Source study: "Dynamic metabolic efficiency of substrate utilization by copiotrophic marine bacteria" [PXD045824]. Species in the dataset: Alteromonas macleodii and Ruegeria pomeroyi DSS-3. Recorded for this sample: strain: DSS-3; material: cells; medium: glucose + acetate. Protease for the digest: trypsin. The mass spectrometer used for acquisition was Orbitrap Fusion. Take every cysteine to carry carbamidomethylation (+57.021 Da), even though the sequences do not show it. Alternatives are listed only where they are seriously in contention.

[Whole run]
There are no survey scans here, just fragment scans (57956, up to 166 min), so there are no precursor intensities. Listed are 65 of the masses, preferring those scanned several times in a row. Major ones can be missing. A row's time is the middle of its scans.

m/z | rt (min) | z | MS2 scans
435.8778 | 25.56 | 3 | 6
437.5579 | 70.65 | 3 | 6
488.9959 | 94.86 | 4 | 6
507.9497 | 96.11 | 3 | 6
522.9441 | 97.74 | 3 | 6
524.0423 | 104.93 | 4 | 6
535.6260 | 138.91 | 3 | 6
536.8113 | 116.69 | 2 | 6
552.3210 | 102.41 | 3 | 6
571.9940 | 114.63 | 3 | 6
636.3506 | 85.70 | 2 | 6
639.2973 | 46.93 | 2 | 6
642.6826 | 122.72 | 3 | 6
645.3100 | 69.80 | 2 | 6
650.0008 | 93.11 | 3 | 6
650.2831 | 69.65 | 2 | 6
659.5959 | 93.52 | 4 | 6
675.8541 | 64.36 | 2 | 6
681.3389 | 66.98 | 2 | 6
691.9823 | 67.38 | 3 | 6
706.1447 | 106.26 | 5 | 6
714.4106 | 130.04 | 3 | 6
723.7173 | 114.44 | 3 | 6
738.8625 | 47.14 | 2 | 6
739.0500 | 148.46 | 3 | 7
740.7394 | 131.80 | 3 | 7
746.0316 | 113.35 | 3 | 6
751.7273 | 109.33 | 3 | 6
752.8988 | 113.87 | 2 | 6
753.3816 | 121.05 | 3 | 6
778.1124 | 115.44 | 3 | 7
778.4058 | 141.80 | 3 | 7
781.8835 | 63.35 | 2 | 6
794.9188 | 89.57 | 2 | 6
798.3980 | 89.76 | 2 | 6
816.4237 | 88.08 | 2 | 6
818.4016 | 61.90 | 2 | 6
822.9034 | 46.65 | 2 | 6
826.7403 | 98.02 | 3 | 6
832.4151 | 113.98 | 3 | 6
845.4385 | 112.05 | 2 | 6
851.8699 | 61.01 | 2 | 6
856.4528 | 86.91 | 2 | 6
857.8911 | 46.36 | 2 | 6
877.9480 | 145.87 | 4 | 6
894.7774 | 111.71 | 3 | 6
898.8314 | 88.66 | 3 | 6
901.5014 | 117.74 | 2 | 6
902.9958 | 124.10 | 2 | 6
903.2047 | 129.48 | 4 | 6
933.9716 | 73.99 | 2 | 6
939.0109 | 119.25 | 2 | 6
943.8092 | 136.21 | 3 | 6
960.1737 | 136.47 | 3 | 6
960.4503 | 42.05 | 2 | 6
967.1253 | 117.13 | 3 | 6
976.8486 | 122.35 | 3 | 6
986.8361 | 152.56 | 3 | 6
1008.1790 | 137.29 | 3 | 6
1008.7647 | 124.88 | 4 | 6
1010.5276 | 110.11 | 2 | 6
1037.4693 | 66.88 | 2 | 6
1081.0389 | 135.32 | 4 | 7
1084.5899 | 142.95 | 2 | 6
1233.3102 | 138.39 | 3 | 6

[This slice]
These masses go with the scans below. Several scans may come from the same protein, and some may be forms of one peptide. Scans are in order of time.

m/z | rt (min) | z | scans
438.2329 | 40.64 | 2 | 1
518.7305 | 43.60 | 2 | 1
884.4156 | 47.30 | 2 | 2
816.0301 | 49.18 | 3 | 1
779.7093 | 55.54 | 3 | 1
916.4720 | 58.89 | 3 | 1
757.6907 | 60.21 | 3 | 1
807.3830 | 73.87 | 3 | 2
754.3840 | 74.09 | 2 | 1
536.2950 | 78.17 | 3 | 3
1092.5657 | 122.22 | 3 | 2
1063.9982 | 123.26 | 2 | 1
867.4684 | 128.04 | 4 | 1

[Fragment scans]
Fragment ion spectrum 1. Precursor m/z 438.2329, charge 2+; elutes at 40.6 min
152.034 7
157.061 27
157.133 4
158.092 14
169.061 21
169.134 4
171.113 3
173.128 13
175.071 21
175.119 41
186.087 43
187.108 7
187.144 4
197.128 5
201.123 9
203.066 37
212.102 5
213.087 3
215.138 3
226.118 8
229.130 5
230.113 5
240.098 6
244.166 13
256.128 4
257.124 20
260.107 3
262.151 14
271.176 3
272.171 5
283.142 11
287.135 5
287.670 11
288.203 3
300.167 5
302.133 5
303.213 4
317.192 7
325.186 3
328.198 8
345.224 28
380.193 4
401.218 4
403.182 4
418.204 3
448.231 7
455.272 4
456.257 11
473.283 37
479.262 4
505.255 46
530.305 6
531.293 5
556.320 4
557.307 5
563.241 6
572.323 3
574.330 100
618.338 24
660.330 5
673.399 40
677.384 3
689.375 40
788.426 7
Peak identities:
y1: 175.119
y2: 288.203
y3: 345.224
y4: 473.283
y5: 574.330
y5++: 287.670
y6: 673.399
y7: 788.426
b2: 203.066
b3: 302.133
b4: 403.182
y1-NH3: 158.092
y2-NH3: 271.176
y3-NH3: 328.198
y4-H2O: 455.272
y4-NH3: 456.257
y5-H2O: 556.320
y5-NH3: 557.307
a2: 175.071
int(GL): 171.113
int(VT-CO): 173.128
int(QG): 186.087
int(VT): 201.123
int(TQ-H2O): 212.102
int(TQ): 230.113
int(TQG): 287.135
Proposed peptides:
- SDVTQGLR | secure, 99%
From: Transcriptional regulator, GntR family (SPO3621, Q5LME2)

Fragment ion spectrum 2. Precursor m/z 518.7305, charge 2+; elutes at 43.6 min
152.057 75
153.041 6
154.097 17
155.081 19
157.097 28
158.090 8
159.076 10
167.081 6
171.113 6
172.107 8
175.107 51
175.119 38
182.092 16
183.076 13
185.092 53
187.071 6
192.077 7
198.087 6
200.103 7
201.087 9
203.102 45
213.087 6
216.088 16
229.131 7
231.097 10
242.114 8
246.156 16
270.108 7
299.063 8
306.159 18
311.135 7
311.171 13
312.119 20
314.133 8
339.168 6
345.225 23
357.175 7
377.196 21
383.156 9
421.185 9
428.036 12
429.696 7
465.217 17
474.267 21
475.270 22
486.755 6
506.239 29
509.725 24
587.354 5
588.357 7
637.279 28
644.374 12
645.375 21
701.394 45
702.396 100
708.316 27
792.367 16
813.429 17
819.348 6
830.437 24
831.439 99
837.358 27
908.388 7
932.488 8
Peak identities:
y1: 175.119
y2: 306.159
y3: 377.196
y4: 506.239
y5: 637.279
y6: 708.316
y7: 837.358
y8: 908.388
b2: 200.103
y1-NH3: 158.090
y7-H2O: 819.348
b2-H2O: 182.092
b2-NH3: 183.076
b3-H2O: 311.135
b3-NH3: 312.119
b4-NH3: 383.156
a2: 172.107
p-H2O++: 509.725
Proposed peptides:
- QAEAMEAMR | secure, 99%
From: TIGR02302 family protein (SPO0335, Q5LXB7)

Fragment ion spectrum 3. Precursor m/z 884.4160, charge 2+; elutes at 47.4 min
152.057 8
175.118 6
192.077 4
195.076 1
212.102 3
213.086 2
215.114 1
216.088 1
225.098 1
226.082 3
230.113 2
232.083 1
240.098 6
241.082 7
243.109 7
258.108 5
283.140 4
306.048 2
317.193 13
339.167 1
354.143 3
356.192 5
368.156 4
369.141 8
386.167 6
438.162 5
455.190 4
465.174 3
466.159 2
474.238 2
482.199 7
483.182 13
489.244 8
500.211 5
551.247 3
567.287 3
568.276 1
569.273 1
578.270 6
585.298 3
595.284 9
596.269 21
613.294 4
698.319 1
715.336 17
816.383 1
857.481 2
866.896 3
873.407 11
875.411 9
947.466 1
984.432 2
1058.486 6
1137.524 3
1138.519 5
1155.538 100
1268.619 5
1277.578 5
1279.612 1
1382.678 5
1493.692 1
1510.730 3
Peak identities:
y1: 175.118
y3: 317.193
y5: 489.244
y7: 715.336
y8: 816.383
y9: 873.407
y11: 1058.486
y12: 1155.538
y12++: 578.270
y13: 1268.619
y15: 1510.730
b2: 258.108
b3: 386.167
b4: 500.211
b5: 613.294
y10-NH3: 984.432
y12-H2O: 1137.524
y12-NH3: 1138.519
y12-H2O++: 569.273
y15-NH3: 1493.692
b2-H2O: 240.098
b2-NH3: 241.082
b3-H2O: 368.156
b3-NH3: 369.141
b4-H2O: 482.199
b4-NH3: 483.182
b5-H2O: 595.284
b5-NH3: 596.269
a2: 230.113
a5: 585.298
p-H2O++: 875.411
int(QN-CO): 215.114
int(QN): 243.109
int(PGQ): 283.140
int(QNL): 356.192
Proposed peptides:
- QEQNLPGQGTPEGDAAR | secure, 99%
From: TIGR02302 family protein (SPO0335, Q5LXB7)

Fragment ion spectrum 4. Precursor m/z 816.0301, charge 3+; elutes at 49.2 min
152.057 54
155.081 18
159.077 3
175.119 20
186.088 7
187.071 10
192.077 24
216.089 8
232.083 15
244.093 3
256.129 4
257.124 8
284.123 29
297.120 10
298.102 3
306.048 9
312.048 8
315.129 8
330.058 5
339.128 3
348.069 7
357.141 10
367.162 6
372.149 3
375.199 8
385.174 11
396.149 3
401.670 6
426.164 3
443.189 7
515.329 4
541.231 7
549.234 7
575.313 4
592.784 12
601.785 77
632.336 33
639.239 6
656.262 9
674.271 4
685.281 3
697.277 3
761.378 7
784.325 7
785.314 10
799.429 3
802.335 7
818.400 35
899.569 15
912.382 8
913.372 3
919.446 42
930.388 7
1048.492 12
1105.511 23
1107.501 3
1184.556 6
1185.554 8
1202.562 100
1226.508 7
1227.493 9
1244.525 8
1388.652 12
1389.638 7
Peak identities:
y1: 175.119
y3: 375.199
y5: 575.313
y6: 632.336
y7: 761.378
y8: 818.400
y9: 919.446
y10: 1048.492
y11: 1105.511
y12: 1202.562
y12++: 601.785
b7: 674.271
b9: 802.335
b10: 930.388
y12-H2O: 1184.556
y12-H2O++: 592.784
b4-NH3: 357.141
b6-H2O: 541.231
b7-H2O: 656.262
b9-H2O: 784.325
b10-H2O: 912.382
b13-H2O: 1226.508
b13-NH3: 1227.493
int(PG): 155.081
int(GT): 159.077
int(GQ): 186.088
int(GE): 187.071
int(QD): 244.093
int(QQ): 257.124
int(GEP): 284.123
int(QGE-H2O): 297.120
int(QGE): 315.129
int(QDGA): 372.149
int(PGET): 385.174
int(QQGE): 443.189
y12-H2O isotope: 1185.554
Proposed peptides:
- QSGTGQDGAQQGEPGETGEGSLAER | secure, 99%
From: TIGR02302 family protein (SPO0335, Q5LXB7)

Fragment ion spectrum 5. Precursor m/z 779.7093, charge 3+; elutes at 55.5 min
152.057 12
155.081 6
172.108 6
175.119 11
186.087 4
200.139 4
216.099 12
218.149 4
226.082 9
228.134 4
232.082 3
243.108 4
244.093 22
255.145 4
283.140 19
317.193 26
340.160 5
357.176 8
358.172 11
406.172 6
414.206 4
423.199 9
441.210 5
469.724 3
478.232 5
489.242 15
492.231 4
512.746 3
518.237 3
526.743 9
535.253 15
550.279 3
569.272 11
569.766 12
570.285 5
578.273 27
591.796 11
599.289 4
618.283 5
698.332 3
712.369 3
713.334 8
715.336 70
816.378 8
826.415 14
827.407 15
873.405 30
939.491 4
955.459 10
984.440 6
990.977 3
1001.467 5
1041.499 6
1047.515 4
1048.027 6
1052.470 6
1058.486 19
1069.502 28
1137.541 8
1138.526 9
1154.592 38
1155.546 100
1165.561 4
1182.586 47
Compared with scan 3, the neutral mass is about 569.29 Da heavier. Shared peaks include that scan's y3, y5, y7, y8, y9, y11, y12 and y12++. Shifted by that mass: that scan's b2 to 827.407 (b7 here), b3 to 955.459 (b8 here), b4 to 1069.502 (b9 here), b5 to 1182.586 (b10 here).
Peak identities:
y1: 175.119
y3: 317.193
y5: 489.242
y6: 618.283
y7: 715.336
y7++: 358.172
y8: 816.378
y9: 873.405
y10: 1001.467
y11: 1058.486
y12: 1155.546
y12++: 578.273
y19++: 990.977
y20++: 1047.515
b2: 244.093
b3: 357.176
b7: 827.407
b8: 955.459
b8++: 478.232
b9: 1069.502
b9++: 535.253
b10: 1182.586
b10++: 591.796
y4-H2O: 414.206
y10-NH3: 984.440
y10-H2O++: 492.231
y12-H2O++: 569.272
b2-H2O: 226.082
b8-NH3++: 469.724
b9-NH3: 1052.470
b9-NH3++: 526.743
b10-NH3: 1165.561
a2: 216.099
a10: 1154.592
int(PG): 155.081
int(GQ): 186.087
int(NL-CO): 200.139
int(NL): 228.134
int(QN): 243.108
int(PGQ): 283.140
int(PGQG): 340.160
int(PGQGT): 441.210
Proposed peptides:
- NELGRQEQNLPGQGTPEGDAAR | secure, 99%
From: TIGR02302 family protein (SPO0335, Q5LXB7)

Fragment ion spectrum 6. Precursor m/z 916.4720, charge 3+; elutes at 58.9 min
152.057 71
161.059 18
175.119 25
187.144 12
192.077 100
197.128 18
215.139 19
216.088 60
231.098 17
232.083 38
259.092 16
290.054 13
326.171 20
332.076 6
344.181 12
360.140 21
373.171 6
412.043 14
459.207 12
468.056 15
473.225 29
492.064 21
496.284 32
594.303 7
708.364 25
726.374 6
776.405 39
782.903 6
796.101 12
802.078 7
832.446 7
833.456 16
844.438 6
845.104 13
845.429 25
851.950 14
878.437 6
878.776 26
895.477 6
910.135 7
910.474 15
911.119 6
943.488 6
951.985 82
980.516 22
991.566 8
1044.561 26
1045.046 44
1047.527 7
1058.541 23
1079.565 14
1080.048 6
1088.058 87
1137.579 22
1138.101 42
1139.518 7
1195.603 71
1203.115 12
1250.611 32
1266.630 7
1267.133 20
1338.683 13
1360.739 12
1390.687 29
Peak identities:
y1: 175.119
y7: 832.446
y9: 1058.541
y10: 1195.603
y16++: 951.985
y19++: 1088.058
y20++: 1137.579
y22++: 1266.630
y23+++: 878.437
b2: 215.139
b3: 344.181
b4: 473.225
b8: 844.438
b14++: 776.405
y8-H2O: 943.488
b2-H2O: 197.128
b3-H2O: 326.171
a2: 187.144
p-H2O+++: 910.135
p-NH3+++: 910.474
int(TE): 231.098
int(EE): 259.092
int(TEE): 360.140
int(EVSG): 373.171
int(TEEV): 459.207
int(PLER): 496.284
int(PLERPD): 708.364
y7 isotope: 833.456
y23+++ isotope: 878.776
y22++ isotope: 1267.133
Proposed peptides:
- LTEEVSGKPLERPDHPEQTVEVTR isolated at M+1 | probable, 90%
From: TIGR02302 family protein (SPO0335, Q5LXB7)

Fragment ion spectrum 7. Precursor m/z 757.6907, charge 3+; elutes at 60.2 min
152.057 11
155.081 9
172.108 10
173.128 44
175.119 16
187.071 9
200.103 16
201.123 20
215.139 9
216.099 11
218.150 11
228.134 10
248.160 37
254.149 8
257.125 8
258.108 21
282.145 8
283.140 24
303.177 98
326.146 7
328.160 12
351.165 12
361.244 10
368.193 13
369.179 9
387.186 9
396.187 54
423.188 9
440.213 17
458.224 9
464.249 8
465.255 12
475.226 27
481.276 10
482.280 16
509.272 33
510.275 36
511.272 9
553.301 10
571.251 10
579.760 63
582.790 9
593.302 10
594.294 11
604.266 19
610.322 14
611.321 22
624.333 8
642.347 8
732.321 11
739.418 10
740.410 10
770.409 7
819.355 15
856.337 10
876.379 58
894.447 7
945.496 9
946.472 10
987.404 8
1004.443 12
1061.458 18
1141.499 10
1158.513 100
Peak identities:
y1: 175.119
y2: 303.177
y4: 475.226
y5: 604.266
y6: 732.321
y7: 819.355
y8: 876.379
y9: 1004.443
y10: 1061.458
y11: 1158.513
y11++: 579.760
b2: 201.123
b4: 387.186
b5: 458.224
b7: 642.347
b8: 770.409
y9-NH3: 987.404
y11-NH3++: 571.251
b4-H2O: 369.179
b5-H2O: 440.213
b6-H2O: 553.301
b7-H2O: 624.333
a2: 173.128
int(PG): 155.081
int(AQ-CO): 172.108
int(GE): 187.071
int(AQ): 200.103
int(QS): 216.099
int(QQ): 257.125
int(QE): 258.108
int(QPG): 283.140
int(AQQ): 328.160
Proposed peptides:
- SLGEALAQQSQPGQGSQEGDQR | secure, 99%
From: TIGR02302 family protein (SPO0335, Q5LXB7)

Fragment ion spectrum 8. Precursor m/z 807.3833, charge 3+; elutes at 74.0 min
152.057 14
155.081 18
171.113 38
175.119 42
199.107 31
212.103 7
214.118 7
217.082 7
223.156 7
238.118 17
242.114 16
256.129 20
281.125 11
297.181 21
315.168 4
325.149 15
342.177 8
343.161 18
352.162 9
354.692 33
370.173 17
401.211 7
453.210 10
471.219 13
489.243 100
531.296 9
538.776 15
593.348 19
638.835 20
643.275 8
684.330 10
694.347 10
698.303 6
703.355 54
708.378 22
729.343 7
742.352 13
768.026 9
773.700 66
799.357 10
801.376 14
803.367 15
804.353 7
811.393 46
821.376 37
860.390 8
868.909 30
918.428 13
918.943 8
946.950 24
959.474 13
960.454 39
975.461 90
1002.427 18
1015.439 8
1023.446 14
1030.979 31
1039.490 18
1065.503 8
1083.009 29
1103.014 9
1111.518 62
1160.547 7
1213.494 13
Peak identities:
y1: 175.119
y4: 593.348
y4++: 297.181
y5: 708.378
y5++: 354.692
y8++: 489.243
y9++: 538.776
y11++: 638.835
y12++: 703.355
y14++: 811.393
y15++: 868.909
y17++: 946.950
y18++: 975.461
y19++: 1039.490
y20++: 1083.009
y21++: 1111.518
y22+++: 773.700
b2: 199.107
b3: 256.129
b4: 343.161
b5: 471.219
b8: 684.330
b9: 799.357
b11: 1015.439
y8-H2O: 959.474
y8-NH3: 960.454
y12-H2O++: 694.347
y15-NH3++: 860.390
y19-NH3++: 1030.979
y21-NH3++: 1103.014
b3-H2O: 238.118
b4-H2O: 325.149
b5-H2O: 453.210
b13-H2O: 1213.494
a2: 171.113
a4: 315.168
p-H2O+++: 801.376
int(PG): 155.081
int(GGV): 214.118
int(DT): 217.082
int(PGS): 242.114
int(QGGV): 342.177
int(PGSQ): 370.173
Proposed peptides:
- TPGSQGGVDTDESLVPGDDVYRR | secure, 98%
From: TIGR02302 family protein (SPO0335, Q5LXB7)

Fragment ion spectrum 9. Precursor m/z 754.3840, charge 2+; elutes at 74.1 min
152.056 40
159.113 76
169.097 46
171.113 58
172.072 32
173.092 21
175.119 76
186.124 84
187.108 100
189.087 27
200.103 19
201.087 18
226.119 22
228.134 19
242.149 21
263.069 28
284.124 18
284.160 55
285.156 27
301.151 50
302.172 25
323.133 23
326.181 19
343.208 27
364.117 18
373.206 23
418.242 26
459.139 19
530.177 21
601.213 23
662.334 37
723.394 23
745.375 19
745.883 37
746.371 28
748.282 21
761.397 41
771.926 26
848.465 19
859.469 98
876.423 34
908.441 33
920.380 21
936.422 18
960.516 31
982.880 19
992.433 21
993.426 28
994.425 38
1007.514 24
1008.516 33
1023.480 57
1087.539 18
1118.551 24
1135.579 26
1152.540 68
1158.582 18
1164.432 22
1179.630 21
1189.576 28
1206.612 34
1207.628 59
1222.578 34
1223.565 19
Peak identities:
y1: 175.119
y3: 343.208
y6: 662.334
y7: 761.397
y8: 876.423
y10: 1152.540
b2: 171.113
b3: 228.134
y3-NH3: 326.181
p-H2O++: 745.375
Proposed peptides:
- GIGKEFDVSMTPAR | secure, 99%
From: Transcriptional regulator, GntR family (SPO3621, Q5LME2)

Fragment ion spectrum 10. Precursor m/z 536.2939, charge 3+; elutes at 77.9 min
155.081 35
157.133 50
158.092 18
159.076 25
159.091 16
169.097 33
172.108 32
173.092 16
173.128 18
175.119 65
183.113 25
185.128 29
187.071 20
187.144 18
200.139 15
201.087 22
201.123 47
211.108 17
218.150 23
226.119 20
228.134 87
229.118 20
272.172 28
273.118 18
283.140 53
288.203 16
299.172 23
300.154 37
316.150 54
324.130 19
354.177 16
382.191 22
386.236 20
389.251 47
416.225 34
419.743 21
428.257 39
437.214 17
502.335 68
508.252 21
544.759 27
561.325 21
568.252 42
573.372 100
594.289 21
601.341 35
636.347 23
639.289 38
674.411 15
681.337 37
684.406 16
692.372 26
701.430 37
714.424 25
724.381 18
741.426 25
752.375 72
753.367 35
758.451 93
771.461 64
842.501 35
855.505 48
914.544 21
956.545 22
Peak identities:
y1: 175.119
y2: 288.203
y3: 389.251
y4: 502.335
y5: 573.372
y6: 701.430
y7: 758.451
y8: 855.505
y8++: 428.257
b3: 382.191
b5: 568.252
b6: 681.337
b7: 752.375
y1-NH3: 158.092
y6-NH3: 684.406
y7-NH3: 741.426
y8-NH3++: 419.743
b4-H2O++: 211.108
b11-NH3++: 544.759
a7: 724.381
int(APG): 226.119
int(PGQ): 283.140
int(GEL): 300.154
int(HGE): 324.130
int(APGQ): 354.177
int(HGEL): 437.214
Proposed peptides:
- IMHGELAPGQALTLR | secure, 99%
From: Transcriptional regulator, GntR family (SPO3621, Q5LME2)
Probable second peptide in the scan: INAPLSIVDK (2+, m/z 535.32): b2 228.134, b3 299.172, y5 561.325, y6 674.411, y7 771.461, y8 842.501, y9 956.545

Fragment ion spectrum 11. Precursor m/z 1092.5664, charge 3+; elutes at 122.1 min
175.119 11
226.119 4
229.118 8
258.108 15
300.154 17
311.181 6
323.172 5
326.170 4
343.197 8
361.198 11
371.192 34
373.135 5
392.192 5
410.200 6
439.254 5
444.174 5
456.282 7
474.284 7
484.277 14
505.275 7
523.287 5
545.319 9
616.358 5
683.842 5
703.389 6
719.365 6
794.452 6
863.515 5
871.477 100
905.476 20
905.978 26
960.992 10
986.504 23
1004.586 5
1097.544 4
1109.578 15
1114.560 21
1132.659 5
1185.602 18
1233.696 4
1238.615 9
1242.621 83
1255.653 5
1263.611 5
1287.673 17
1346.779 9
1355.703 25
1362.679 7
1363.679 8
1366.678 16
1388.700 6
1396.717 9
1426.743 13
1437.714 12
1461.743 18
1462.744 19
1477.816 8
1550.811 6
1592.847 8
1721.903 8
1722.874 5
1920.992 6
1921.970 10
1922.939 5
Peak identities:
y1: 175.119
y2: 361.198
y3: 474.284
y4: 545.319
y5: 616.358
y6: 703.389
y8: 871.477
y9: 986.504
y10: 1114.560
y11: 1185.602
y12: 1242.621
y13: 1355.703
y14: 1426.743
y26++: 1396.717
b2: 229.118
b3: 300.154
b4: 371.192
b5: 484.277
b8: 794.452
b10: 1004.586
b12: 1233.696
b13: 1346.779
b14: 1477.816
b15: 1592.847
b16: 1721.903
b18: 1920.992
b18++: 960.992
y10-NH3: 1097.544
a4: 343.197
a5: 456.282
int(EQ): 258.108
int(PGR): 311.181
int(DEQ): 373.135
int(DEQA): 444.174
Proposed peptides:
- LDAALPGRPIQTLMDEQAIGAQDPASAALWR | secure, 99%
From: TIGR02302 family protein (SPO0335, Q5LXB7)

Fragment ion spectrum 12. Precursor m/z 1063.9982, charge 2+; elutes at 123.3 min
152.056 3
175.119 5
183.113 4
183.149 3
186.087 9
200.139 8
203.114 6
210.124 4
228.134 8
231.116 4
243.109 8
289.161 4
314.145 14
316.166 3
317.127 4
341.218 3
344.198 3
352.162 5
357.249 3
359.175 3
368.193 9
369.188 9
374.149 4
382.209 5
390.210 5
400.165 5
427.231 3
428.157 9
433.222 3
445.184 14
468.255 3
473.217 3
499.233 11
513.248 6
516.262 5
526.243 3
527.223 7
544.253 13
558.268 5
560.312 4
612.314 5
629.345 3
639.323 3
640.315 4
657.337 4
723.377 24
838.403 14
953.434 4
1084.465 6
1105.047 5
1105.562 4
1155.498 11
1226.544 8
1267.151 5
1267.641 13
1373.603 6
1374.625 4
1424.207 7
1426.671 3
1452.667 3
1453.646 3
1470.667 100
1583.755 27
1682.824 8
Peak identities:
y1: 175.119
y3: 289.161
y4: 390.210
y6: 560.312
y7: 723.377
y8: 838.403
y9: 953.434
y10: 1084.465
y11: 1155.498
y12: 1226.544
y13: 1373.603
y14: 1470.667
y15: 1583.755
y16: 1682.824
b3: 186.087
b4: 314.145
b5: 445.184
b6: 544.253
b7: 657.337
y14-H2O: 1452.667
y14-NH3: 1453.646
b5-NH3: 428.157
b6-H2O: 526.243
b6-NH3: 527.223
b7-H2O: 639.323
b7-NH3: 640.315
a6: 516.262
a7: 629.345
int(MV): 231.116
int(GGQ): 243.109
int(PFA): 316.166
int(GQM): 317.127
int(MVL): 344.198
int(QMV): 359.175
int(GGQM): 374.149
Proposed peptides:
- AGGQMVLPFAAMDDYGITGGR | secure, 99%
From: TIGR02302 family protein (SPO0335, Q5LXB7)

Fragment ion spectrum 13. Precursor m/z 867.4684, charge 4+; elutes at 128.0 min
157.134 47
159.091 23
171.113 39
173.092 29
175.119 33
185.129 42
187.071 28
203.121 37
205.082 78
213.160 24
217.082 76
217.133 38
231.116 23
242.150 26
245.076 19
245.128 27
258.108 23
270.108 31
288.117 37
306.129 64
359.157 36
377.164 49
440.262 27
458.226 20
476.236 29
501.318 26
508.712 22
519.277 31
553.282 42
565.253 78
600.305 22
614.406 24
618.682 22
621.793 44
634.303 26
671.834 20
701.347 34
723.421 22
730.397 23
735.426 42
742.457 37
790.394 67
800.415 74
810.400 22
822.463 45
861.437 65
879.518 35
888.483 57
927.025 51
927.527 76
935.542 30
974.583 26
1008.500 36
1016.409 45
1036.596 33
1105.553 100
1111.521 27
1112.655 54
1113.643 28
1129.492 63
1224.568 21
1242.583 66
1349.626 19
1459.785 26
Peak identities: no ion series assigned
Proposed peptides: no reliable match

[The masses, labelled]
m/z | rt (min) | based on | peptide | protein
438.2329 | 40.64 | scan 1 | SDVTQGLR | Transcriptional regulator, GntR family (Q5LME2)
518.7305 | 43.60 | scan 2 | QAEAMEAMR | TIGR02302 family protein (Q5LXB7)
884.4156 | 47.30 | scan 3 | QEQNLPGQGTPEGDAAR | TIGR02302 family protein (Q5LXB7)
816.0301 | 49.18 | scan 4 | QSGTGQDGAQQGEPGETGEGSLAER | TIGR02302 family protein (Q5LXB7)
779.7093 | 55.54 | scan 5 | NELGRQEQNLPGQGTPEGDAAR | TIGR02302 family protein (Q5LXB7)
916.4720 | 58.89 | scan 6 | LTEEVSGKPLERPDHPEQTVEVTR isolated at M+1 | TIGR02302 family protein (Q5LXB7)
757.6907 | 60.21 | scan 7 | SLGEALAQQSQPGQGSQEGDQR | TIGR02302 family protein (Q5LXB7)
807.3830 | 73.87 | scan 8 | TPGSQGGVDTDESLVPGDDVYRR | TIGR02302 family protein (Q5LXB7)
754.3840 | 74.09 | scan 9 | GIGKEFDVSMTPAR | Transcriptional regulator, GntR family (Q5LME2)
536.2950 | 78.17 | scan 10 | IMHGELAPGQALTLR | Transcriptional regulator, GntR family (Q5LME2)
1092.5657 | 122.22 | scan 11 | LDAALPGRPIQTLMDEQAIGAQDPASAALWR | TIGR02302 family protein (Q5LXB7)
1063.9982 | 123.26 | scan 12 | AGGQMVLPFAAMDDYGITGGR | TIGR02302 family protein (Q5LXB7)
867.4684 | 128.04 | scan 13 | unknown | -

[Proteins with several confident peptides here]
- Scans 1, 9 and 10: 3 peptides of Transcriptional regulator, GntR family (SPO3621, Q5LME2). These scans cover residues 25-53 and 204-211 of its 215 residues.
- Scans 2, 3, 4, 5, 6, 7, 8, 11 and 12: 9 peptides of TIGR02302 family protein (SPO0335, Q5LXB7). These scans cover residues 93-123, 238-261, 297-317, 674-698, 704-725, 754-762, 767-788 and 798-820 of its 852 residues.